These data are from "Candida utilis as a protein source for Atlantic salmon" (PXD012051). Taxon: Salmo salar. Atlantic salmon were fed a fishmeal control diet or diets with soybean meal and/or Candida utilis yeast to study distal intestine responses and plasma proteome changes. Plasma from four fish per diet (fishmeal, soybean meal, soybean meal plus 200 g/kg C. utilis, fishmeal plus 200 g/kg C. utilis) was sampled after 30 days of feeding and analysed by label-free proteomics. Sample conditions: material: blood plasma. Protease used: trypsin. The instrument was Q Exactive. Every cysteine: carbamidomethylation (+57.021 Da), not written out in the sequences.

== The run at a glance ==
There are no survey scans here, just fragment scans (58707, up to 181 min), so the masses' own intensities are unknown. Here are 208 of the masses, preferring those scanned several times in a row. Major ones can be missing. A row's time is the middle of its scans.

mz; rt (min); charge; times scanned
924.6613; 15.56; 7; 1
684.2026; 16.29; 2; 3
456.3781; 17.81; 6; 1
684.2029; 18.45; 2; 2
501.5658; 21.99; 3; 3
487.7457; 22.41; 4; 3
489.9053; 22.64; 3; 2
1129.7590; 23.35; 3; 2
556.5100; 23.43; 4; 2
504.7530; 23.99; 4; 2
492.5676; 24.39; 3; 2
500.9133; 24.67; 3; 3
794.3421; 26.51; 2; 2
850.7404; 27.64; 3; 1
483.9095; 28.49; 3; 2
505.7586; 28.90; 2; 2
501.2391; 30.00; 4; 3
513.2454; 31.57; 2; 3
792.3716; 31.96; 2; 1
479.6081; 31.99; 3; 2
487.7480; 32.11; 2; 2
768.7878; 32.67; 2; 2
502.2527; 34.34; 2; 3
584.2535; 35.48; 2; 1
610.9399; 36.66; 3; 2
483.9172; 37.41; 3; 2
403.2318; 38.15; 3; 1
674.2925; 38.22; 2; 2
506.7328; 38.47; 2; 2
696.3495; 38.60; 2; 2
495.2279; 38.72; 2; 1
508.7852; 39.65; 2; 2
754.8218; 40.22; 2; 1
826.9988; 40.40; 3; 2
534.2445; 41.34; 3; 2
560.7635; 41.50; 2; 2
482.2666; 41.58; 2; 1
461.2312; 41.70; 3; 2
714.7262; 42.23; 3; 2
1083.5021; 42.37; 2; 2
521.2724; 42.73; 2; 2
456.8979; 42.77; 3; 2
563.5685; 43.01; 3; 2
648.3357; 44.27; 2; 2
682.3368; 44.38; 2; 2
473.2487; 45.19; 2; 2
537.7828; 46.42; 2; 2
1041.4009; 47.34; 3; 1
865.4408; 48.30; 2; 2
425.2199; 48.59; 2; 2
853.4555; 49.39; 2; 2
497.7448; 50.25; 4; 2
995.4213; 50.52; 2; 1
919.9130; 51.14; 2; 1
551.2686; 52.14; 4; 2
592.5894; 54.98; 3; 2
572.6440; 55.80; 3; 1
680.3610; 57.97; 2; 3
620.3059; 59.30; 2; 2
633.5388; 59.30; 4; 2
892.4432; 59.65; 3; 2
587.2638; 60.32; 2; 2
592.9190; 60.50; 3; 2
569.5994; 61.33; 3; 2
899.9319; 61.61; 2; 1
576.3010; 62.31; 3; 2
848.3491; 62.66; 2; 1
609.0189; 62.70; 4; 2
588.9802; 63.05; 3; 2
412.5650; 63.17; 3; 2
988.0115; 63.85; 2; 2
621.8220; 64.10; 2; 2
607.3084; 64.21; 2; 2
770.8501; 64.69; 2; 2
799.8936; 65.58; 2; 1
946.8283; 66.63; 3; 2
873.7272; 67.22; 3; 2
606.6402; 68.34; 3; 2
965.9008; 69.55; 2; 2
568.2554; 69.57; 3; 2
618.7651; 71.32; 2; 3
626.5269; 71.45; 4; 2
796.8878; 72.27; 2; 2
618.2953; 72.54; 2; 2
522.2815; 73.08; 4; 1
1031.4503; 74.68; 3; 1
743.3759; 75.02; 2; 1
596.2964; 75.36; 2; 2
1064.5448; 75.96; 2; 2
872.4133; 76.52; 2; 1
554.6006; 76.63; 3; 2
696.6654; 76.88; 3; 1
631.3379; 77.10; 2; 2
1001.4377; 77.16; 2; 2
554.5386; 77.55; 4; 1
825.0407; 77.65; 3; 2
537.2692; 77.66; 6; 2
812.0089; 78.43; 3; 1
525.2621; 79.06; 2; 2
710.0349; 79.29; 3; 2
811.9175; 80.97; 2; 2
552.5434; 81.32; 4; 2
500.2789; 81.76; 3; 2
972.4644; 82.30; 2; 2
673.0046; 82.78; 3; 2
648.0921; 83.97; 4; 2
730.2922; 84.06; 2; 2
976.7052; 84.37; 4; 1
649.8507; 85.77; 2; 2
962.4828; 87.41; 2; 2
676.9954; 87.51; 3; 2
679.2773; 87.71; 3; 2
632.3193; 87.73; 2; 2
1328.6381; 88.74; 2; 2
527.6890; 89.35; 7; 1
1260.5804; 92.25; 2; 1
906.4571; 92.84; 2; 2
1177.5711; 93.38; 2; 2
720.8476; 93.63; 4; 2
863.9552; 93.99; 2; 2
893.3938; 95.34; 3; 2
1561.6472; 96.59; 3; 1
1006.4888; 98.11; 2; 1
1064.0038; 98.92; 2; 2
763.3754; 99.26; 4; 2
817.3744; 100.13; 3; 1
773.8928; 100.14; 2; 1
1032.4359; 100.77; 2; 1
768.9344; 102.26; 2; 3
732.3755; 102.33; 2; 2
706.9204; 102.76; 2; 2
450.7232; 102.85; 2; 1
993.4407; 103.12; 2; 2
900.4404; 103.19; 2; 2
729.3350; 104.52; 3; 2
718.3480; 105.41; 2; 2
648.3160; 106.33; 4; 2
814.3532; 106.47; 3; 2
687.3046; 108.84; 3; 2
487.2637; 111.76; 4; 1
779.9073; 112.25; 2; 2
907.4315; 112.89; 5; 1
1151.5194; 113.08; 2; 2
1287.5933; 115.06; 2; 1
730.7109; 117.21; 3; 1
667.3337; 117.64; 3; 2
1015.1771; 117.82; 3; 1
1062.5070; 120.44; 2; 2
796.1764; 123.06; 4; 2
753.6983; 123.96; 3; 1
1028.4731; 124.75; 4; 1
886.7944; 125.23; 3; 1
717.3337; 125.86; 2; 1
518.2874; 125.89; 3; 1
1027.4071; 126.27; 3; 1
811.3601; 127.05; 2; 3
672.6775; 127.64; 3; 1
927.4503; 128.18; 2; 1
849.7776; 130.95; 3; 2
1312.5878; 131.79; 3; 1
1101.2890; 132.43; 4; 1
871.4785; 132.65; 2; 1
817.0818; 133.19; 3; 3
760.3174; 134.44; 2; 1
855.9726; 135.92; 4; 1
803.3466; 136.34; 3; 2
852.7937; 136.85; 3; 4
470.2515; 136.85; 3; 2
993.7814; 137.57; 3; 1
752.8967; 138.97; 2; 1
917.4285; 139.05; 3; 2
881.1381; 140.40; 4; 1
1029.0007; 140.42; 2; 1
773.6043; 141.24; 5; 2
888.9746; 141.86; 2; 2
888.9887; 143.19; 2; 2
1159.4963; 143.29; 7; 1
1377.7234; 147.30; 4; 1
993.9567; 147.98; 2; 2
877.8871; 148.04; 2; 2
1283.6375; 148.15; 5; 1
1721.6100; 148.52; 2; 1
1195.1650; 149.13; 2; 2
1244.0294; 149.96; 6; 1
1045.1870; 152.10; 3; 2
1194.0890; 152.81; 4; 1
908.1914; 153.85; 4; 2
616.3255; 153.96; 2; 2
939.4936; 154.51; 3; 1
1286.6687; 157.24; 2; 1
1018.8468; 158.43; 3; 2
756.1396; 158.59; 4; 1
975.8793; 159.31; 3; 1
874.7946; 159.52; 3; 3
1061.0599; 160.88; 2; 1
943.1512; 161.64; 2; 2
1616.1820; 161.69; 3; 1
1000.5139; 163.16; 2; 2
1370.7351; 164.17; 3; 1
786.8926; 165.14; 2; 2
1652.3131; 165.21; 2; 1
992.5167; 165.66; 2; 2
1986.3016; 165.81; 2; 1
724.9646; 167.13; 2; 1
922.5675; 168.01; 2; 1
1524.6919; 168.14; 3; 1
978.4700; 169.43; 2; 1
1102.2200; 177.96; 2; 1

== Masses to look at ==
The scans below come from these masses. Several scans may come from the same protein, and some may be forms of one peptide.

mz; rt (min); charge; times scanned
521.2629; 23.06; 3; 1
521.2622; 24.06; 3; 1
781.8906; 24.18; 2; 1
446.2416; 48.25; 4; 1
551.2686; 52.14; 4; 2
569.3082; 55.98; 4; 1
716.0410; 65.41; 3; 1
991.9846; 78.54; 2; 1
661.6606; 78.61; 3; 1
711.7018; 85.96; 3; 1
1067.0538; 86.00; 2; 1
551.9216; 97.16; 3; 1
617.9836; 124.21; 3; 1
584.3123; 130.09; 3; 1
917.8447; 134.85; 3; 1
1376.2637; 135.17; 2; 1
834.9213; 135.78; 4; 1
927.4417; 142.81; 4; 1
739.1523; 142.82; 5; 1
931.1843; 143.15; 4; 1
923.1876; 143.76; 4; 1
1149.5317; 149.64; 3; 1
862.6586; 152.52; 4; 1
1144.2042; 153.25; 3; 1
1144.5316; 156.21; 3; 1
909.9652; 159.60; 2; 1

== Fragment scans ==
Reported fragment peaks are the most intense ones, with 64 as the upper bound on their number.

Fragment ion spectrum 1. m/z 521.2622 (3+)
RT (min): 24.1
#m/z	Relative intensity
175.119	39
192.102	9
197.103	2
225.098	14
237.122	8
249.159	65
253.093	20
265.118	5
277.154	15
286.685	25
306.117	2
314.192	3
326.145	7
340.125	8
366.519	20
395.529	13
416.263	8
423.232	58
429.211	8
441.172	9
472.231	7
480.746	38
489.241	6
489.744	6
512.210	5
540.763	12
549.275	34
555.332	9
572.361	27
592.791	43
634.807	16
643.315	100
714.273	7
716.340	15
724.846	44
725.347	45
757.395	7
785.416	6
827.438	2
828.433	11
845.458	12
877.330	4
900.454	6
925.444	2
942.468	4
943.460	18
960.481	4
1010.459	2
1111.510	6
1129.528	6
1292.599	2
Interpreted peaks: 175.119 = y(1)+ | 197.103 = int SH-CO | 225.098 = int SH | 237.122 = int YT-CO | 249.159 = a(2)+ | 253.093 = int HD | 265.118 = int YT | 277.154 = b(2)+ | 286.685 = y(4)++ | 314.192 = y(2)-NH3+ | 326.145 = int TSH | 340.125 = int SHD | 395.529 = y(10)+++ | 423.232 = y(7)++ | 429.211 = y(11)+++ | 441.172 = int TSHD | 472.231 = y(8)-NH3++ | 480.746 = y(8)++ | 540.763 = y(9)-NH3++ | 549.275 = y(9)++ | 555.332 = y(4)-NH3+ | 572.361 = y(4)+ | 592.791 = y(10)++ | 634.807 = y(11)-NH3++ | 643.315 = y(11)++ | 716.340 = y(12)-NH3++ | 724.846 = y(12)++ | 725.347 = y(12)++ iso1 | 757.395 = y(6)-NH3+ | 828.433 = y(7)-NH3+ | 845.458 = y(7)+ | 942.468 = y(8)-H2O+ | 943.460 = y(8)-NH3+ | 960.481 = y(8)+
Candidate sequences:
1) IYTSHDASDQIRR - high

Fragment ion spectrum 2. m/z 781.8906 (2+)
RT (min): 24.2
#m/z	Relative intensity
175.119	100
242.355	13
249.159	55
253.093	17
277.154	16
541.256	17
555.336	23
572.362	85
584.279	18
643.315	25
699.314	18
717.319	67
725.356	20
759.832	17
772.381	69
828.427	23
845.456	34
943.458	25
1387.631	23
Interpreted peaks: 175.119 = y(1)+ | 249.159 = a(2)+ | 253.093 = int HD | 277.154 = b(2)+ | 555.336 = y(4)-NH3+ | 572.362 = y(4)+ | 584.279 = b(5)-H2O+ | 643.315 = y(11)++ | 699.314 = b(6)-H2O+ | 717.319 = b(6)+ | 772.381 = prec-H2O++ | 828.427 = y(7)-NH3+ | 845.456 = y(7)+ | 943.458 = y(8)-NH3+
Candidate sequences:
1) IYTSHDASDQIRR via the M+1 peak - fairly high

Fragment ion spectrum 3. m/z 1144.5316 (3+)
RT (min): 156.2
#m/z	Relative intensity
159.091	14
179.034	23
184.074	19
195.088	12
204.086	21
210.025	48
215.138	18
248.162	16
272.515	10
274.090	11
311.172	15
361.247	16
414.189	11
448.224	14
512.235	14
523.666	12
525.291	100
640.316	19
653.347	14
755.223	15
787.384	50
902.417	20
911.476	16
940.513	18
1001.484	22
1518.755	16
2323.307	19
Interpreted peaks: 215.138 = int TI | 311.172 = b(3)-H2O+ | 512.235 = b(5)-NH3+ | 525.291 = y(4)+ | 640.316 = y(5)+ | 787.384 = y(6)+ | 902.417 = y(7)+ | 1001.484 = y(8)+
Candidate sequences:
1) QTVEAMQTILDDLTMDDYFSIVDFN[Deamidated]HNVR - low

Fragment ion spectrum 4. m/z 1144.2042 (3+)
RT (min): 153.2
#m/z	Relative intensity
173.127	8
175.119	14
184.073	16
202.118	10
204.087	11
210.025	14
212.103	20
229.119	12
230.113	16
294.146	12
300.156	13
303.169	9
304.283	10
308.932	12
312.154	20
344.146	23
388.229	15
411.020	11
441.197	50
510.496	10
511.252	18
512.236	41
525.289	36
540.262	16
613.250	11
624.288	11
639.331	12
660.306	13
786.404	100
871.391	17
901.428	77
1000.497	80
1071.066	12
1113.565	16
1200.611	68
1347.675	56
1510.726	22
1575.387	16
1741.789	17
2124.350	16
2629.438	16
Interpreted peaks: 175.119 = y(1)+ | 202.118 = a(2)+ | 212.103 = b(2)-H2O+ | 229.119 = int VE | 230.113 = b(2)+ | 300.156 = int VEA | 312.154 = b(3)-NH3+ | 344.146 = int LDD | 388.229 = y(3)+ | 441.197 = b(4)-NH3+ | 511.252 = b(5)-H2O+ | 512.236 = b(5)-NH3+ | 525.289 = y(4)+ | 639.331 = y(5)+ | 660.306 = b(6)+ | 786.404 = y(6)+ | 871.391 = b(8)-H2O+ | 901.428 = y(7)+ | 1000.497 = y(8)+ | 1113.565 = y(9)+ | 1200.611 = y(10)+ | 1347.675 = y(11)+ | 1510.726 = y(12)+
Candidate sequences:
1) QTVEAMQTILDDLTMDDYFSIVDFNHNVR - fairly high

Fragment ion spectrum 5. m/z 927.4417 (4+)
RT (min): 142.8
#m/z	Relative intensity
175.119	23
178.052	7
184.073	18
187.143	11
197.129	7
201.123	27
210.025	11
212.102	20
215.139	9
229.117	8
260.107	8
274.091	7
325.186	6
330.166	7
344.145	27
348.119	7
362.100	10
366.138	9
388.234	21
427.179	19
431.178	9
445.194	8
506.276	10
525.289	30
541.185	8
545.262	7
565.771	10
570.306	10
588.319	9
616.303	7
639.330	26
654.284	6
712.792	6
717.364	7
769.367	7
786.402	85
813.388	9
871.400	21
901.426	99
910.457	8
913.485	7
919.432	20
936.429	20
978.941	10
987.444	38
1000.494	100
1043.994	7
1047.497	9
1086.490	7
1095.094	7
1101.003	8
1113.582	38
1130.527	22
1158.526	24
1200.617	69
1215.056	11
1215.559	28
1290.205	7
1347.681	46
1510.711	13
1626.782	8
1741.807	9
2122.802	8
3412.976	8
Interpreted peaks: 175.119 = y(1)+ | 187.143 = int TI-CO | 197.129 = int TI-H2O | 201.123 = int TV | 215.139 = int TI | 229.117 = int VE | 330.166 = int TVE | 344.145 = int LDD | 362.100 = int MDD | 388.234 = y(3)+ | 445.194 = int DDLT | 525.289 = y(4)+ | 570.306 = b(5)-H2O+ | 588.319 = b(5)+ | 639.330 = y(5)+ | 717.364 = b(6)+ | 769.367 = y(6)-NH3+ | 786.402 = y(6)+ | 813.388 = y(13)++ | 901.426 = y(7)+ | 936.429 = y(15)++ | 1000.494 = y(8)+ | 1101.003 = y(18)++ | 1113.582 = y(9)+ | 1158.526 = y(19)++ | 1200.617 = y(10)+ | 1215.056 = y(20)++ | 1215.559 = y(20)++ iso1 | 1347.681 = y(11)+
Candidate sequences:
1) MKQTVEAM[Oxidation]QTILDDLTMDDYFSIVDFNHNVR via the M+1 peak - fairly high
2) MKQTVEAMQTILDDLTM[Oxidation]DDYFSIVDFNHNVR via the M+1 peak - very low
Localization is not certain.

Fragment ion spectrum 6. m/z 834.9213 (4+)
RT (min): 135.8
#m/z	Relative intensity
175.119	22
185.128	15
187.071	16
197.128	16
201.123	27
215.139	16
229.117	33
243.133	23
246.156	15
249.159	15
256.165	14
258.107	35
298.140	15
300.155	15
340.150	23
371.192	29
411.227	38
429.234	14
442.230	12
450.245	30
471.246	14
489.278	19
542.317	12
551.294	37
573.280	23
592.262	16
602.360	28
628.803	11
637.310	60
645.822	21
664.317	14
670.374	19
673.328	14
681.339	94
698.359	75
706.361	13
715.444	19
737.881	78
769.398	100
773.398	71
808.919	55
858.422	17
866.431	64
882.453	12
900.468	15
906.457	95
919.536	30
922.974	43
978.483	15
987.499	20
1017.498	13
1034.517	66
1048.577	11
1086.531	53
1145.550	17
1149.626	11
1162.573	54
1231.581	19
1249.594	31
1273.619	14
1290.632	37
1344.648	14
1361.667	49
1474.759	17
Interpreted peaks: 175.119 = y(1)+ | 185.128 = int AL | 187.071 = int AD | 201.123 = a(2)+ | 215.139 = int LE-CO | 229.117 = b(2)+ | 243.133 = int LE | 246.156 = y(2)+ | 256.165 = int AAL | 258.107 = int DAA | 300.155 = int LDA | 371.192 = int LDAA | 411.227 = b(4)-H2O+ | 429.234 = b(4)+ | 450.245 = y(4)+ | 471.246 = int LELD | 542.317 = b(5)+ | 551.294 = y(5)+ | 573.280 = y(10)-NH3++ | 637.310 = y(11)-NH3++ | 645.822 = y(11)++ | 670.374 = b(6)+ | 681.339 = y(12)++ | 698.359 = y(6)+ | 737.881 = y(13)++ | 769.398 = y(7)+ | 773.398 = y(14)++ | 808.919 = y(15)++ | 866.431 = y(16)++ | 882.453 = b(8)-H2O+ | 900.468 = b(8)+ | 906.457 = y(8)+ | 922.974 = y(17)++ | 978.483 = y(18)-H2O++ | 987.499 = y(18)++ | 1017.498 = y(9)-NH3+ | 1034.517 = y(9)+ | 1086.531 = b(10)+ | 1145.550 = y(10)-NH3+ | 1162.573 = y(10)+ | 1231.581 = b(11)-H2O+ | 1249.594 = b(11)+ | 1273.619 = y(11)-NH3+ | 1290.632 = y(11)+ | 1361.667 = y(12)+ | 1474.759 = y(13)+
Candidate sequences:
1) LDLSLQTEADYLELDAALAQQQHAFTGFAR via the M+1 peak - high

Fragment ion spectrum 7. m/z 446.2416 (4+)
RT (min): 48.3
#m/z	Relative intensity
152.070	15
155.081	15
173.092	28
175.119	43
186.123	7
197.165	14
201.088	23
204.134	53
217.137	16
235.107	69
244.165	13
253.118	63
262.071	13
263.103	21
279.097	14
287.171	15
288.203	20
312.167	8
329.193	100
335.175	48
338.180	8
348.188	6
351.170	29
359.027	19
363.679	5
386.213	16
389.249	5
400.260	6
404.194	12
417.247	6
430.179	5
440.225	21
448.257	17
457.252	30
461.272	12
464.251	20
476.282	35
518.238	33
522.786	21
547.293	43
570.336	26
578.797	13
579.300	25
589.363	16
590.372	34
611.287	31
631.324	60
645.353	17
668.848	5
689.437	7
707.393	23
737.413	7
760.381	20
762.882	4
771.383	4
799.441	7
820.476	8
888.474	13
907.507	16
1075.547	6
Interpreted peaks: 175.119 = y(1)+ | 312.167 = y(3)-NH3+ | 329.193 = y(3)+ | 338.180 = int HSL | 440.225 = y(4)-NH3+ | 457.252 = y(4)+ | 522.786 = y(9)++ | 570.336 = y(5)+ | 578.797 = y(10)-NH3++ | 668.848 = y(11)++ | 707.393 = y(6)+ | 820.476 = y(7)+ | 907.507 = y(8)+ | 1075.547 = b(9)+
Candidate sequences:
1) KLGFYEHSLHLQPGR - high

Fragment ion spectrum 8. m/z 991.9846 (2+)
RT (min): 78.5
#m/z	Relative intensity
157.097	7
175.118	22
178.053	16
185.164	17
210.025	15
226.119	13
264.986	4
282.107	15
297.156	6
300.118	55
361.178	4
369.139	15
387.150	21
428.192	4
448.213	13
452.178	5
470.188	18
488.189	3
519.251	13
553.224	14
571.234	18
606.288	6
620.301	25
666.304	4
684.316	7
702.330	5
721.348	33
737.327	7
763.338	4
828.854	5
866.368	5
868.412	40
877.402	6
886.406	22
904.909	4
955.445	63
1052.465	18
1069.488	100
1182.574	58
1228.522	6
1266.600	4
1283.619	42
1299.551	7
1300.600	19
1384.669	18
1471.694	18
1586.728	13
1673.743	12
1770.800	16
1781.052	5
Interpreted peaks: 175.118 = y(1)+ | 185.164 = a(2)+ | 282.107 = int PSD-H2O | 300.118 = int PSD | 361.178 = y(3)+ | 387.150 = int PSDS | 448.213 = y(4)+ | 519.251 = y(5)+ | 620.301 = y(6)+ | 684.316 = y(13)-NH3++ | 721.348 = y(7)+ | 868.412 = y(8)+ | 877.402 = y(17)-NH3++ | 955.445 = y(9)+ | 1052.465 = y(10)-NH3+ | 1069.488 = y(10)+ | 1182.574 = y(11)+ | 1266.600 = y(12)-NH3+ | 1283.619 = y(12)+ | 1384.669 = y(13)+ | 1471.694 = y(14)+ | 1586.728 = y(15)+ | 1673.743 = y(16)+ | 1770.800 = y(17)+
Candidate sequences:
1) VLPSDSTTLNSFTTASADR - high

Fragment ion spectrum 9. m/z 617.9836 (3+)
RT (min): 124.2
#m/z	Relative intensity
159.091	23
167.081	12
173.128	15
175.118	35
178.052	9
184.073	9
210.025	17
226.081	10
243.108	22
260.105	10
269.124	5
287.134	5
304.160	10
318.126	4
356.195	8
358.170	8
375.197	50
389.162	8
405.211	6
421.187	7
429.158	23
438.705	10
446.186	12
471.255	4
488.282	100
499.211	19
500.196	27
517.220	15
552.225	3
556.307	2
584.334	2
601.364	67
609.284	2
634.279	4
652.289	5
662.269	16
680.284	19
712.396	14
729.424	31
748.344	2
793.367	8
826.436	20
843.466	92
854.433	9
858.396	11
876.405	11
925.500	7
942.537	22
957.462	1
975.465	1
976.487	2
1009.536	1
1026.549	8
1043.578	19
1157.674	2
Interpreted peaks: 159.091 = Imm-W | 175.118 = y(1)+ | 243.108 = int NQ | 287.134 = y(2)-NH3+ | 304.160 = y(2)+ | 356.195 = int NQL | 358.170 = y(3)-NH3+ | 375.197 = y(3)+ | 421.187 = int WAY | 471.255 = y(4)-NH3+ | 488.282 = y(4)+ | 584.334 = y(5)-NH3+ | 601.364 = y(5)+ | 712.396 = y(6)-NH3+ | 729.424 = y(6)+ | 826.436 = y(7)-NH3+ | 843.466 = y(7)+ | 925.500 = y(8)-NH3+ | 942.537 = y(8)+ | 1026.549 = y(9)-NH3+ | 1043.578 = y(9)+
Candidate sequences:
1) QM[Oxidation]WAYITVNQLLAER - fairly high
2) QMW[Oxidation]AYITVNQLLAER - very low
Localization is not certain.

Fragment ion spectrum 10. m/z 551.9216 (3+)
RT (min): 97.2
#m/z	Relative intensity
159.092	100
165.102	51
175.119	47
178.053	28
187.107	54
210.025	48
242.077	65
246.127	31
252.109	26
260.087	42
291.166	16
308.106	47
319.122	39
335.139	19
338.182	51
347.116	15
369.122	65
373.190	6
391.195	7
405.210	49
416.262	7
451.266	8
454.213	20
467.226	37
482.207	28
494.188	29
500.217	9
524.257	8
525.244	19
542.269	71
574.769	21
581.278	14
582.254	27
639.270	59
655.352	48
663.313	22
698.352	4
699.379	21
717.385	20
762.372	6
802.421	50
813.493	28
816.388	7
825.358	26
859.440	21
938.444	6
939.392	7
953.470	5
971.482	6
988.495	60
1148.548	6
Interpreted peaks: 159.092 = Imm-W | 187.107 = y(2)-NH3+ | 242.077 = b(3)-H2O+ | 252.109 = int HN | 260.087 = b(3)+ | 291.166 = y(3)+ | 308.106 = int FC | 319.122 = int CW-CO | 347.116 = int CW | 405.210 = y(4)+ | 494.188 = int FCW | 524.257 = y(5)-H2O+ | 525.244 = y(5)-NH3+ | 542.269 = y(5)+ | 574.769 = y(9)++ | 655.352 = y(6)+ | 802.421 = y(7)+ | 971.482 = y(8)-NH3+ | 988.495 = y(8)+
Candidate sequences:
1) GSDVFCWFIHNSGK - high

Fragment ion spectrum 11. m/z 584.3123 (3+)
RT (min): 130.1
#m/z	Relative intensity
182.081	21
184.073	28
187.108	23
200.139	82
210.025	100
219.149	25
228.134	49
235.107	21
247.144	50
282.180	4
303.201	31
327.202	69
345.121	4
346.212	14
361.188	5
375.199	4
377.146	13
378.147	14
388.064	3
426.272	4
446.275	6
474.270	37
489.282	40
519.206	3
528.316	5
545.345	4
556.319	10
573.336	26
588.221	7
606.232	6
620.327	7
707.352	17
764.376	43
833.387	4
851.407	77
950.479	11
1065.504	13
Interpreted peaks: 187.108 = int VS | 200.139 = a(2)+ | 219.149 = int VF-CO | 228.134 = b(2)+ | 247.144 = int VF | 303.201 = y(3)+ | 327.202 = b(3)+ | 346.212 = int VFV | 446.275 = a(4)+ | 474.270 = b(4)+ | 489.282 = y(4)+ | 545.345 = a(5)+ | 573.336 = b(5)+ | 620.327 = y(5)+ | 707.352 = y(6)+ | 764.376 = y(7)+ | 851.407 = y(8)+ | 950.479 = y(9)+ | 1065.504 = y(10)+
Candidate sequences:
1) NIVFVIDVSGSMWGVK - high

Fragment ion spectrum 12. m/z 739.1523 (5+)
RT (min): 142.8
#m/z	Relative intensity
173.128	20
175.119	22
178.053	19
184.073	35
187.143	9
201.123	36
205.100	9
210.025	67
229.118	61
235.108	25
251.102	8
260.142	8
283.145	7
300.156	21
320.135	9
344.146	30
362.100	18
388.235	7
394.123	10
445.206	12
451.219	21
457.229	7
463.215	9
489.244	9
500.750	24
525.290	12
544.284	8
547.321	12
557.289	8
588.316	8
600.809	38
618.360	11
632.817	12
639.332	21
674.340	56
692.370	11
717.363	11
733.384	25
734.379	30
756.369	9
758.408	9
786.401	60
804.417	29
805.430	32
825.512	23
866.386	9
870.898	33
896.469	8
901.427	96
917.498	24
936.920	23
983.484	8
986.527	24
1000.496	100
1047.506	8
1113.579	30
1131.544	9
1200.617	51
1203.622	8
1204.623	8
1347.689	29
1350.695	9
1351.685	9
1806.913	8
Interpreted peaks: 173.128 = int TV-CO | 175.119 = y(1)+ | 201.123 = int TV | 229.118 = int VE | 235.108 = int FS | 260.142 = b(2)+ | 300.156 = int VEA | 344.146 = int LDD | 362.100 = int MDD | 388.235 = y(3)+ | 394.123 = int DDY | 451.219 = y(7)++ | 457.229 = int ILDD | 489.244 = b(4)+ | 500.750 = y(8)++ | 525.290 = y(4)+ | 557.289 = y(9)++ | 588.316 = b(5)+ | 600.809 = y(10)++ | 639.332 = y(5)+ | 674.340 = y(11)++ | 717.363 = b(6)+ | 786.401 = y(6)+ | 870.898 = y(14)++ | 901.427 = y(7)+ | 983.484 = y(8)-NH3+ | 1000.496 = y(8)+ | 1047.506 = b(9)+ | 1113.579 = y(9)+ | 1200.617 = y(10)+ | 1347.689 = y(11)+
Candidate sequences:
1) MKQTVEAMQTILDDLTMDDYFSIVDFNHNVR via the M+2 peak - high

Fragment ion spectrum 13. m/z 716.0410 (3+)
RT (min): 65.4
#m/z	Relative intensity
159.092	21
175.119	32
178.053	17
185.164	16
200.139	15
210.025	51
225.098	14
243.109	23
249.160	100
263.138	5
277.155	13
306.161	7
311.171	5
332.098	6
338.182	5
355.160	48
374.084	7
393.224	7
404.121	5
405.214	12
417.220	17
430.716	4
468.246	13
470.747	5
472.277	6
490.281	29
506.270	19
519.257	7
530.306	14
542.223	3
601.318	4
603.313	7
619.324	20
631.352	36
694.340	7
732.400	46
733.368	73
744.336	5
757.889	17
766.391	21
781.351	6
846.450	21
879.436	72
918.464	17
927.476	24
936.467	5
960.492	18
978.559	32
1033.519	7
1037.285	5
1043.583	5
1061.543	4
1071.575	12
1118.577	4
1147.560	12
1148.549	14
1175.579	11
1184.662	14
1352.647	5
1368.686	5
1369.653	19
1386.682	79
Interpreted peaks: 175.119 = y(1)+ | 243.109 = int QN | 249.160 = a(2)+ | 277.155 = b(2)+ | 306.161 = y(2)+ | 405.214 = b(3)+ | 490.281 = y(4)+ | 506.270 = b(9)-NH3++ | 519.257 = b(4)+ | 601.318 = y(5)-H2O+ | 619.324 = y(5)+ | 733.368 = y(6)+ | 757.889 = y(14)++ | 846.450 = y(7)+ | 960.492 = y(8)+ | 1061.543 = y(9)+ | 1175.579 = y(11)+ | 1369.653 = y(13)-NH3+ | 1386.682 = y(13)+
Candidate sequences:
1) YIQNIKPNGGTNINEALMR - high

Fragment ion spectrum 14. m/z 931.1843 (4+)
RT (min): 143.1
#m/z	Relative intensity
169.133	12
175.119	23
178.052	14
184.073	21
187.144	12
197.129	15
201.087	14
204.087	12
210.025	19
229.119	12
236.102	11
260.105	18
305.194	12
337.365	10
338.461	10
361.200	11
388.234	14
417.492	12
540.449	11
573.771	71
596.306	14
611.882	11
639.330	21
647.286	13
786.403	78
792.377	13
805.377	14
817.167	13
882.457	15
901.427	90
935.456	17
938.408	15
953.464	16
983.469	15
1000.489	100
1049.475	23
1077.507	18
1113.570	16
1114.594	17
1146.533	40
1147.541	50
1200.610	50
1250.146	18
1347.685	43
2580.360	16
Against scan 4, this peptide measures about 291.12 Da heavier. Recurring here: that scan's y(3)+, y(5)+, y(6)+, y(7)+, y(8)+, y(9)+, y(10)+ and y(11)+.
Interpreted peaks: 175.119 = y(1)+ | 201.087 = int EA | 229.119 = int VE | 388.234 = y(3)+ | 573.771 = b(10)-H2O++ | 639.330 = y(5)+ | 786.403 = y(6)+ | 901.427 = y(7)+ | 983.469 = y(8)-NH3+ | 1000.489 = y(8)+ | 1113.570 = y(9)+ | 1146.533 = b(10)-H2O+ | 1147.541 = b(10)-H2O+ iso1 | 1200.610 = y(10)+ | 1347.685 = y(11)+
Candidate sequences:
1) MKQTVEAM[Oxidation]QTILDDLTM[Oxidation]DDYFSIVDFNHNVR - low
2) M[Oxidation]KQTVEAMQTILDDLTM[Oxidation]DDYFSIVDFNHNVR - very low
3) M[Oxidation]KQTVEAM[Oxidation]QTILDDLTMDDYFSIVDFNHNVR - very low
Localization is not certain.

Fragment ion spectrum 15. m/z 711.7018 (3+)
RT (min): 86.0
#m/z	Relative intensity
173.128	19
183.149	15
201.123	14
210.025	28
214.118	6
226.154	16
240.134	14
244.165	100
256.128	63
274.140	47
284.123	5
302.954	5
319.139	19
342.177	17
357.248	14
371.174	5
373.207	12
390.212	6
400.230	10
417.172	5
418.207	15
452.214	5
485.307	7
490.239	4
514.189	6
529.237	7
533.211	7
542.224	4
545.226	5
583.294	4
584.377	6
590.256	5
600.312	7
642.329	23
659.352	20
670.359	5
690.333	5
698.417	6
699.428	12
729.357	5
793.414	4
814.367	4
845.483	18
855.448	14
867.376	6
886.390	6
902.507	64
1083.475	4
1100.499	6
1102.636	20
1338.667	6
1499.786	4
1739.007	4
Interpreted peaks: 173.128 = int SI-CO | 201.123 = int SI | 214.118 = int VN | 226.154 = y(2)-H2O+ | 244.165 = y(2)+ | 256.128 = b(3)-H2O+ | 274.140 = b(3)+ | 319.139 = int GFN | 342.177 = int NVQ | 357.248 = y(3)+ | 373.207 = b(4)+ | 418.207 = int GFNV | 485.307 = y(4)+ | 584.377 = y(5)+ | 698.417 = y(6)+ | 814.367 = b(9)-H2O+ | 845.483 = y(7)+ | 886.390 = b(10)-NH3+ | 902.507 = y(8)+ | 1100.499 = b(12)-H2O+
Candidate sequences:
1) SSVVNSGSNAQSIGFNVQIPK - high

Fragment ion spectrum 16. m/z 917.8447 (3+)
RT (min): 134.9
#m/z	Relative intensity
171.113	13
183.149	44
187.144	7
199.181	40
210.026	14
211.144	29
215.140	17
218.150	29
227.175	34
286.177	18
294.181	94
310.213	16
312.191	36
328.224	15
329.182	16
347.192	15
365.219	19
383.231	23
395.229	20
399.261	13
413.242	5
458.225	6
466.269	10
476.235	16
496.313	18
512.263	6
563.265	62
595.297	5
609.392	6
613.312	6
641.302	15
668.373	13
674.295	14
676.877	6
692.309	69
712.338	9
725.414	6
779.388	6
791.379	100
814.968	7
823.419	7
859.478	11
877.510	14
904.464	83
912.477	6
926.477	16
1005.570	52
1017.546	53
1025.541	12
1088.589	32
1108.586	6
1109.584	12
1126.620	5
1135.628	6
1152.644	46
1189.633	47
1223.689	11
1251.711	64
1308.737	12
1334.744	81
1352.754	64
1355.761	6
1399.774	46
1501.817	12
Interpreted peaks: 171.113 = int AV | 183.149 = int PL-CO | 187.144 = int LT-CO | 199.181 = a(2)+ | 211.144 = int PL | 215.140 = int LT | 218.150 = y(2)+ | 227.175 = b(2)+ | 286.177 = int TLA | 294.181 = int TPL-H2O | 310.213 = b(3)-H2O+ | 312.191 = int TPL | 328.224 = b(3)+ | 329.182 = y(3)-H2O+ | 347.192 = y(3)+ | 383.231 = int PLTA | 399.261 = int LTLA | 413.242 = int LAVE | 458.225 = y(4)-H2O+ | 476.235 = y(4)+ | 496.313 = int PLTAL | 512.263 = int HQFV | 563.265 = y(5)+ | 668.373 = b(12)-NH3++ | 674.295 = y(6)-H2O+ | 676.877 = b(12)++ | 692.309 = y(6)+ | 725.414 = b(13)++ | 791.379 = y(7)+ | 859.478 = b(16)-NH3++ | 877.510 = b(8)+ | 904.464 = y(8)+ | 1005.570 = b(9)+ | 1017.546 = y(9)+ | 1088.589 = y(10)+ | 1135.628 = b(10)-NH3+ | 1152.644 = b(10)+ | 1189.633 = y(11)+ | 1251.711 = b(11)+ | 1334.744 = b(12)-H2O+ | 1352.754 = b(12)+ | 1399.774 = y(13)+
Candidate sequences:
1) ILTLAVEHQFVTPLTALLVESEEAK - high

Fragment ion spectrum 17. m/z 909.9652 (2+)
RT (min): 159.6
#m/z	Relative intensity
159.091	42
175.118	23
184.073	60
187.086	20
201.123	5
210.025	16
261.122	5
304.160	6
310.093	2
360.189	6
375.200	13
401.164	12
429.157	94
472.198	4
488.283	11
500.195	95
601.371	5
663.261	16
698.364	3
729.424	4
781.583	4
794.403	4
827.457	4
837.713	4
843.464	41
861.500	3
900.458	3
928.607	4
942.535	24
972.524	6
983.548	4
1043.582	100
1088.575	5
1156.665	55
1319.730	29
Against scan 9, the neutral mass is about 33.01 Da lighter. The peaks in common include scan 9's y(2)+, y(3)+, y(4)+, y(5)+, y(6)+, y(7)+, y(8)+ and y(9)+.
Interpreted peaks: 159.091 = Imm-W | 175.118 = y(1)+ | 201.123 = int TV | 304.160 = y(2)+ | 375.200 = y(3)+ | 401.164 = a(3)+ | 429.157 = b(3)+ | 472.198 = a(4)+ | 488.283 = y(4)+ | 500.195 = b(4)+ | 601.371 = y(5)+ | 663.261 = b(5)+ | 729.424 = y(6)+ | 843.464 = y(7)+ | 942.535 = y(8)+ | 1043.582 = y(9)+ | 1156.665 = y(10)+ | 1319.730 = y(11)+
Candidate sequences:
1) [Gln->pyro-Glu]-QMWAYITVNQLLAER - high

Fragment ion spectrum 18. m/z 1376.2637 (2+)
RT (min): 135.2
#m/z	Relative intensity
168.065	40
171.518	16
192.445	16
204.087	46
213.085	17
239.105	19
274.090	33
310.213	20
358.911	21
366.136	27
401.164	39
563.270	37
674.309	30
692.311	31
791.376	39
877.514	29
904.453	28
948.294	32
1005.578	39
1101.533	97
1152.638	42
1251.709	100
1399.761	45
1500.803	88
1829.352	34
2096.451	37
Same neutral mass as scan 16, in a different charge state and at about the same time. The peaks in common include that scan's b(9)+, b(10)+, b(11)+, y(5)+, y(6)+, y(7)+, y(8)+ and y(13)+.
Interpreted peaks: 310.213 = b(3)-H2O+ | 563.270 = y(5)+ | 674.309 = y(6)-H2O+ | 692.311 = y(6)+ | 791.376 = y(7)+ | 877.514 = b(8)+ | 904.453 = y(8)+ | 1005.578 = b(9)+ | 1152.638 = b(10)+ | 1251.709 = b(11)+ | 1399.761 = y(13)+ | 1500.803 = y(14)+
Candidate sequences:
1) ILTLAVEHQFVTPLTALLVESEEAK - fairly high

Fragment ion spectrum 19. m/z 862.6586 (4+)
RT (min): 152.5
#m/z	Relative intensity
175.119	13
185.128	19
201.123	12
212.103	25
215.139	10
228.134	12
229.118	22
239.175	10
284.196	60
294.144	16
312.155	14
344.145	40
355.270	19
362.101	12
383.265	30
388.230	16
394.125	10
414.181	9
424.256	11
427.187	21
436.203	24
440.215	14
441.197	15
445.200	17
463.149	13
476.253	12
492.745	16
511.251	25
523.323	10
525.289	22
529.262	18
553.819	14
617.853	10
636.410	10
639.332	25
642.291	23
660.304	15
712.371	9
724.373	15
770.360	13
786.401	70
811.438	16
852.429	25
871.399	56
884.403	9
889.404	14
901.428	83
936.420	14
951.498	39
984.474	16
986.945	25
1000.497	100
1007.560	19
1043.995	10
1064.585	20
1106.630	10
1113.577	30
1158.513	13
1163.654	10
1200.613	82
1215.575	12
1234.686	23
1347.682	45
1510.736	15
Interpreted peaks: 175.119 = y(1)+ | 201.123 = int TV | 212.103 = b(2)-H2O+ | 215.139 = int TI | 229.118 = int VE | 312.155 = b(3)-NH3+ | 344.145 = int LDD | 388.230 = y(3)+ | 394.125 = int DDY | 440.215 = b(4)-H2O+ | 441.197 = b(4)-NH3+ | 511.251 = b(5)-H2O+ | 525.289 = y(4)+ | 529.262 = b(5)+ | 639.332 = y(5)+ | 642.291 = b(6)-H2O+ | 660.304 = b(6)+ | 786.401 = y(6)+ | 871.399 = b(8)-H2O+ | 884.403 = y(7)-NH3+ | 889.404 = b(8)+ | 901.428 = y(7)+ | 984.474 = b(9)-H2O+ | 1000.497 = y(8)+ | 1113.577 = y(9)+ | 1200.613 = y(10)+ | 1347.682 = y(11)+ | 1510.736 = y(12)+
Candidate sequences:
1) QTVEAMQTILDDLTM[Oxidation]DDYFSIVDFNHNVR via the M+1 peak - fairly high
2) QTVEAM[Oxidation]QTILDDLTMDDYFSIVDFNHNVR via the M+1 peak - very low
Localization is not certain.

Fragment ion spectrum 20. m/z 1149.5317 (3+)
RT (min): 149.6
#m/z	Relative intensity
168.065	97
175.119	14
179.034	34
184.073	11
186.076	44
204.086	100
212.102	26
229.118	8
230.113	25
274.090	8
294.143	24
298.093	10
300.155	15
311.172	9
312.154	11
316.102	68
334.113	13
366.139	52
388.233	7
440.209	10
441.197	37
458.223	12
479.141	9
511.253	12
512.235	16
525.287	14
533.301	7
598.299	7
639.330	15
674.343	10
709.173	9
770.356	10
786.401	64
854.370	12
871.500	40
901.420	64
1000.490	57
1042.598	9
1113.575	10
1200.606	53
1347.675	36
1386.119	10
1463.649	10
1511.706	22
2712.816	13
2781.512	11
Relative to scan 4, the neutral mass is about 15.98 Da heavier. Recurring here: that scan's y(4)+, y(5)+, y(6)+, y(7)+, y(8)+, y(9)+, y(10)+ and y(11)+.
Interpreted peaks: 175.119 = y(1)+ | 212.102 = b(2)-H2O+ | 229.118 = int VE | 230.113 = b(2)+ | 300.155 = int VEA | 311.172 = b(3)-H2O+ | 312.154 = b(3)-NH3+ | 388.233 = y(3)+ | 440.209 = b(4)-H2O+ | 441.197 = b(4)-NH3+ | 458.223 = b(4)+ | 479.141 = int TM[Oxidation]DD | 511.253 = b(5)-H2O+ | 512.235 = b(5)-NH3+ | 525.287 = y(4)+ | 639.330 = y(5)+ | 674.343 = y(11)++ | 770.356 = b(7)-H2O+ | 786.401 = y(6)+ | 901.420 = y(7)+ | 1000.490 = y(8)+ | 1113.575 = y(9)+ | 1200.606 = y(10)+ | 1347.675 = y(11)+
Candidate sequences:
1) QTVEAMQTILDDLTM[Oxidation]DDYFSIVDFNHNVR - medium
2) QTVEAM[Oxidation]QTILDDLTMDDYFSIVDFNHNVR - very low
Localization is not certain.

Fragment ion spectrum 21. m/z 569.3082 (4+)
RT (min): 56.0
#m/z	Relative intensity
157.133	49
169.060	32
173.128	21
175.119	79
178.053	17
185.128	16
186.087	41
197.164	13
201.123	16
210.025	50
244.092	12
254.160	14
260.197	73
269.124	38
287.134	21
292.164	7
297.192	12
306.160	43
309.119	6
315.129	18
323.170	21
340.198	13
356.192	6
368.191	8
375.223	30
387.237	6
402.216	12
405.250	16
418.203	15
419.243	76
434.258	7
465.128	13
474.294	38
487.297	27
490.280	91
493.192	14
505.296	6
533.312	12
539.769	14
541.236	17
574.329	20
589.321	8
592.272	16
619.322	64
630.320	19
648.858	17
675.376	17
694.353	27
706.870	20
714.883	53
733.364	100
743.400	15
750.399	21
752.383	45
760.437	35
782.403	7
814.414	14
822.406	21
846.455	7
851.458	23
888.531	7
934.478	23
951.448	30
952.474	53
Against scan 13, this peptide measures about 128.10 Da heavier. The peaks in common include that scan's y(1)+, y(2)+, y(4)+, y(5)+, y(6)+ and y(7)+. Shifted by that mass: scan 13's b(2)+ to 405.250 (b(3)+ here), b(3)+ to 533.312 (b(4)+ here).
Interpreted peaks: 175.119 = y(1)+ | 269.124 = int PNG | 292.164 = b(2)+ | 306.160 = y(2)+ | 315.129 = int NEA | 340.198 = int KPN | 356.192 = int IQN | 387.237 = b(3)-H2O+ | 402.216 = y(3)-NH3+ | 405.250 = b(3)+ | 419.243 = y(3)+ | 490.280 = y(4)+ | 533.312 = b(4)+ | 541.236 = int PNGGTN | 619.322 = y(5)+ | 630.320 = b(5)-NH3+ | 648.858 = b(12)-H2O++ | 714.883 = b(13)++ | 733.364 = y(6)+ | 743.400 = b(6)-NH3+ | 760.437 = b(6)+ | 846.455 = y(7)+ | 888.531 = b(7)+
Candidate sequences:
1) KYIQNIKPNGGTNINEALMR - high

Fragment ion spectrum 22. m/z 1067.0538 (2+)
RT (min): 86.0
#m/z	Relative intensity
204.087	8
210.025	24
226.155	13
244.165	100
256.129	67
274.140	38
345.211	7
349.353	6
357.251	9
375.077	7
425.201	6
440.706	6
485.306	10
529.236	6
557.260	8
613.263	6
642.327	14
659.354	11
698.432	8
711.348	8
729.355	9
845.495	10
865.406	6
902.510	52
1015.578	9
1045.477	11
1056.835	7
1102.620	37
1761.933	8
The same neutral mass as scan 15, at another charge and at about the same time. The peaks in common include scan 15's b(3)+, y(2)+, y(3)+, y(4)+, y(6)+, y(7)+ and y(8)+.
Interpreted peaks: 226.155 = y(2)-H2O+ | 244.165 = y(2)+ | 256.129 = b(3)-H2O+ | 274.140 = b(3)+ | 357.251 = y(3)+ | 485.306 = y(4)+ | 557.260 = b(6)-NH3+ | 698.432 = y(6)+ | 845.495 = y(7)+ | 902.510 = y(8)+ | 1015.578 = y(9)+ | 1102.620 = y(10)+
Candidate sequences:
1) SSVVNSGSNAQSIGFNVQIPK - fairly high

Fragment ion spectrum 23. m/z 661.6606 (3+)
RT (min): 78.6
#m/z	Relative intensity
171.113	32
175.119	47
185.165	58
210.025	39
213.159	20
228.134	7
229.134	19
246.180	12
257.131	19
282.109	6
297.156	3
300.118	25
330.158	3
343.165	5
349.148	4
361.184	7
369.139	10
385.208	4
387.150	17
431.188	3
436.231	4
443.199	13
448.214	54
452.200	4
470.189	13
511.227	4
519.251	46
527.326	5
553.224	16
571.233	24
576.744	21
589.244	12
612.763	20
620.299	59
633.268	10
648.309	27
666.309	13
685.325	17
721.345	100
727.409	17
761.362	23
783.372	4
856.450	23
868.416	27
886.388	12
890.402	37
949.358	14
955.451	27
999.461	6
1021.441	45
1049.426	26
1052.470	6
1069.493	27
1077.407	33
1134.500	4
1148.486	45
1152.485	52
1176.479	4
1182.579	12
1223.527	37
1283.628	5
Same neutral mass as scan 8, at another charge and at about the same time. Shared peaks include scan 8's y(5)+, y(6)+, y(7)+, y(8)+, y(9)+, y(10)+, y(11)+ and y(12)+.
Interpreted peaks: 175.119 = y(1)+ | 185.165 = a(2)+ | 213.159 = b(2)+ | 282.109 = int PSD-H2O | 300.118 = int PSD | 361.184 = y(3)+ | 387.150 = int PSDS | 431.188 = y(4)-NH3+ | 448.214 = y(4)+ | 519.251 = y(5)+ | 589.244 = int PSDSTT | 620.299 = y(6)+ | 721.345 = y(7)+ | 868.416 = y(8)+ | 955.451 = y(9)+ | 1052.470 = y(10)-NH3+ | 1069.493 = y(10)+ | 1182.579 = y(11)+ | 1283.628 = y(12)+
Candidate sequences:
1) VLPSDSTTLNSFTTASADR - high

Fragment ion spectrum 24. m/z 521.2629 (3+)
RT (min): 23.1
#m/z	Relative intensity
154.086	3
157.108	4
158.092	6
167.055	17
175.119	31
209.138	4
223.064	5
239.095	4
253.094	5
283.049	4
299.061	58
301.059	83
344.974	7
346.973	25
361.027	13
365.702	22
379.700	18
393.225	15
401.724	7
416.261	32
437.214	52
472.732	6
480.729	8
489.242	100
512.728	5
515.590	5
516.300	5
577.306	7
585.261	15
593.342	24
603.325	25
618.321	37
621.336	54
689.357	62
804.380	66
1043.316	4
Interpreted peaks: 157.108 = y(1)-H2O+ | 158.092 = y(1)-NH3+ | 175.119 = y(1)+ | 253.094 = int HD | 379.700 = b(6)++ | 416.261 = y(3)+ | 437.214 = b(7)++ | 472.732 = b(8)++ | 515.590 = prec-NH3+++ | 593.342 = a(5)+ | 603.325 = b(5)-H2O+ | 618.321 = y(5)+ | 621.336 = b(5)+ | 689.357 = y(6)+ | 804.380 = y(7)+
Candidate sequences:
1) RIYTSHDASDQIR - high

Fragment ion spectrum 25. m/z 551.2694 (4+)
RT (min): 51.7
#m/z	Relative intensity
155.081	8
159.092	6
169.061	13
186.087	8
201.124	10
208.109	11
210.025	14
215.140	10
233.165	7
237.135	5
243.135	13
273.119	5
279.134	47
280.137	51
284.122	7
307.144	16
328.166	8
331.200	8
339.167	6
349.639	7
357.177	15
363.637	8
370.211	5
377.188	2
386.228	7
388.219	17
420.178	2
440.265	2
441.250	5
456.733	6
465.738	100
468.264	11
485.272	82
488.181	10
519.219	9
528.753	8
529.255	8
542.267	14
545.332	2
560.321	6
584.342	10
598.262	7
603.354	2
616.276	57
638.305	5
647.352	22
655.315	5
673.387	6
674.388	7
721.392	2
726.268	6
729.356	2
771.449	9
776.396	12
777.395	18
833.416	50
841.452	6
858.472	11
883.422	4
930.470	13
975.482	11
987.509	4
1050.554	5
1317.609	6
Interpreted peaks: 169.061 = b(2)-NH3+ | 186.087 = b(2)+ | 243.135 = y(5)++ | 273.119 = b(3)+ | 370.211 = y(4)-H2O+ | 388.219 = y(4)+ | 485.272 = y(5)+ | 584.342 = y(6)+ | 721.392 = y(7)+ | 1050.554 = y(10)+
Candidate sequences:
1) ANSQDMETFKTEVHVPPGSK - fairly high
Probably co-isolated: GDPGESGLGWK (2+, m/z 551.76): 560.321 = y(5)+ | 647.352 = y(6)+ | 776.396 = y(7)+ | 833.416 = y(8)+ | 930.470 = y(9)+

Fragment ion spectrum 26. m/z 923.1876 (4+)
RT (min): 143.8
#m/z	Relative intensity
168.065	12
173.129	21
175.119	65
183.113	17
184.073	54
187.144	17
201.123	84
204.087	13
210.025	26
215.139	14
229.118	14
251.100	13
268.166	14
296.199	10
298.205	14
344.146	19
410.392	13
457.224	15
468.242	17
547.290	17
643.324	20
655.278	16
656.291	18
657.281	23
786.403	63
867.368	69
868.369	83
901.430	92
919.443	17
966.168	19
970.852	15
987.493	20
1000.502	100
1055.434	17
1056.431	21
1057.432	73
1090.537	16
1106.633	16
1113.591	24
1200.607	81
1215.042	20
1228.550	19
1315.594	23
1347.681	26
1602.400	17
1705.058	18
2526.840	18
Compared with scan 4, the neutral mass is about 259.13 Da heavier. The peaks in common include that scan's y(1)+, y(6)+, y(7)+, y(8)+, y(10)+ and y(11)+. Moved by the same mass: scan 4's b(6)+ to 919.443 (b(8)+ here).
Interpreted peaks: 175.119 = y(1)+ | 344.146 = int LDD | 786.403 = y(6)+ | 901.430 = y(7)+ | 919.443 = b(8)+ | 1000.502 = y(8)+ | 1113.591 = y(9)+ | 1200.607 = y(10)+ | 1215.042 = y(20)++ | 1347.681 = y(11)+
Candidate sequences:
1) MKQTVEAMQTILDDLTMDDYFSIVDFNHNVR - fairly high

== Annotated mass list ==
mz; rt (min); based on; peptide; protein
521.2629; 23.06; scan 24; RIYTSHDASDQIR; Inter-alpha-trypsin inhibitor heavy chain H2 (A0A1S3SG78)
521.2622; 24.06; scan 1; IYTSHDASDQIRR; Inter-alpha-trypsin inhibitor heavy chain H2 (A0A1S3SG78)
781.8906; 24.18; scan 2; IYTSHDASDQIRR via the M+1 peak; Inter-alpha-trypsin inhibitor heavy chain H2 (A0A1S3SG78)
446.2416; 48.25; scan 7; KLGFYEHSLHLQPGR; a variant or close relative of Inter-alpha-trypsin inhibitor heavy chain H2 (A0A1S3SG78)
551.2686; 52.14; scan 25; ANSQDMETFKTEVHVPPGSK; Inter-alpha-trypsin inhibitor heavy chain H2 (A0A1S3SG78)
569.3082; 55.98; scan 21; KYIQNIKPNGGTNINEALMR; Inter-alpha-trypsin inhibitor heavy chain H2 (A0A1S3SG78)
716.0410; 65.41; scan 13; YIQNIKPNGGTNINEALMR; Inter-alpha-trypsin inhibitor heavy chain H2 (A0A1S3SG78)
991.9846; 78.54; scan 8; VLPSDSTTLNSFTTASADR; a variant or close relative of Inter-alpha-trypsin inhibitor heavy chain H2 (A0A1S3SG78)
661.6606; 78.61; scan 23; VLPSDSTTLNSFTTASADR; a variant or close relative of Inter-alpha-trypsin inhibitor heavy chain H2 (A0A1S3SG78)
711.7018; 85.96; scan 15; SSVVNSGSNAQSIGFNVQIPK; Inter-alpha-trypsin inhibitor heavy chain H2 (A0A1S3SG78)
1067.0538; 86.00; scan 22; SSVVNSGSNAQSIGFNVQIPK; Inter-alpha-trypsin inhibitor heavy chain H2 (A0A1S3SG78)
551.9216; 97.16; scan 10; GSDVFCWFIHNSGK; Inter-alpha-trypsin inhibitor heavy chain H2 (A0A1S3SG78)
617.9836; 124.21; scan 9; QM[Oxidation]WAYITVNQLLAER (site uncertain); Inter-alpha-trypsin inhibitor heavy chain H2 (A0A1S3SG78)
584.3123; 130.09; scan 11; NIVFVIDVSGSMWGVK; Inter-alpha-trypsin inhibitor heavy chain H2 (A0A1S3SG78)
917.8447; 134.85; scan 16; ILTLAVEHQFVTPLTALLVESEEAK; Inter-alpha-trypsin inhibitor heavy chain H2 (A0A1S3SG78)
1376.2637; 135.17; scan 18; ILTLAVEHQFVTPLTALLVESEEAK; Inter-alpha-trypsin inhibitor heavy chain H2 (A0A1S3SG78)
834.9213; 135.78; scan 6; LDLSLQTEADYLELDAALAQQQHAFTGFAR via the M+1 peak; Inter-alpha-trypsin inhibitor heavy chain H2 (A0A1S3SG78)
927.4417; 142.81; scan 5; MKQTVEAM[Oxidation]QTILDDLTMDDYFSIVDFNHNVR via the M+1 peak (site uncertain); Inter-alpha-trypsin inhibitor heavy chain H2 (A0A1S3SG78)
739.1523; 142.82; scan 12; MKQTVEAMQTILDDLTMDDYFSIVDFNHNVR via the M+2 peak; Inter-alpha-trypsin inhibitor heavy chain H2 (A0A1S3SG78)
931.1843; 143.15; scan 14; MKQTVEAM[Oxidation]QTILDDLTM[Oxidation]DDYFSIVDFNHNVR (site uncertain); Inter-alpha-trypsin inhibitor heavy chain H2 (A0A1S3SG78)
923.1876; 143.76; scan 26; MKQTVEAMQTILDDLTMDDYFSIVDFNHNVR; Inter-alpha-trypsin inhibitor heavy chain H2 (A0A1S3SG78)
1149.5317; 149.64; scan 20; QTVEAMQTILDDLTM[Oxidation]DDYFSIVDFNHNVR (site uncertain); Inter-alpha-trypsin inhibitor heavy chain H2 (A0A1S3SG78)
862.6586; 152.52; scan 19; QTVEAMQTILDDLTM[Oxidation]DDYFSIVDFNHNVR via the M+1 peak (site uncertain); Inter-alpha-trypsin inhibitor heavy chain H2 (A0A1S3SG78)
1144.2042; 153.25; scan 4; QTVEAMQTILDDLTMDDYFSIVDFNHNVR; Inter-alpha-trypsin inhibitor heavy chain H2 (A0A1S3SG78)
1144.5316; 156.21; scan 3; QTVEAMQTILDDLTMDDYFSIVDFN[Deamidated]HNVR (uncertain); Inter-alpha-trypsin inhibitor heavy chain H2 (A0A1S3SG78), if the peptide is right
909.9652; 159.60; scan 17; [Gln->pyro-Glu]-QMWAYITVNQLLAER; Inter-alpha-trypsin inhibitor heavy chain H2 (A0A1S3SG78)

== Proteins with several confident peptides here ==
- Scans 1, 2, 4, 5, 6, 7, 8, 9, 10, 11, 12, 13, 14, 15, 16, 17, 18, 19, 20, 21, 22, 23, 24, 25 and 26: 15 peptides of Inter-alpha-trypsin inhibitor heavy chain H2 (LOC106609267, A0A1S3SG78) or of its close relatives. Scan 3 may belong here too.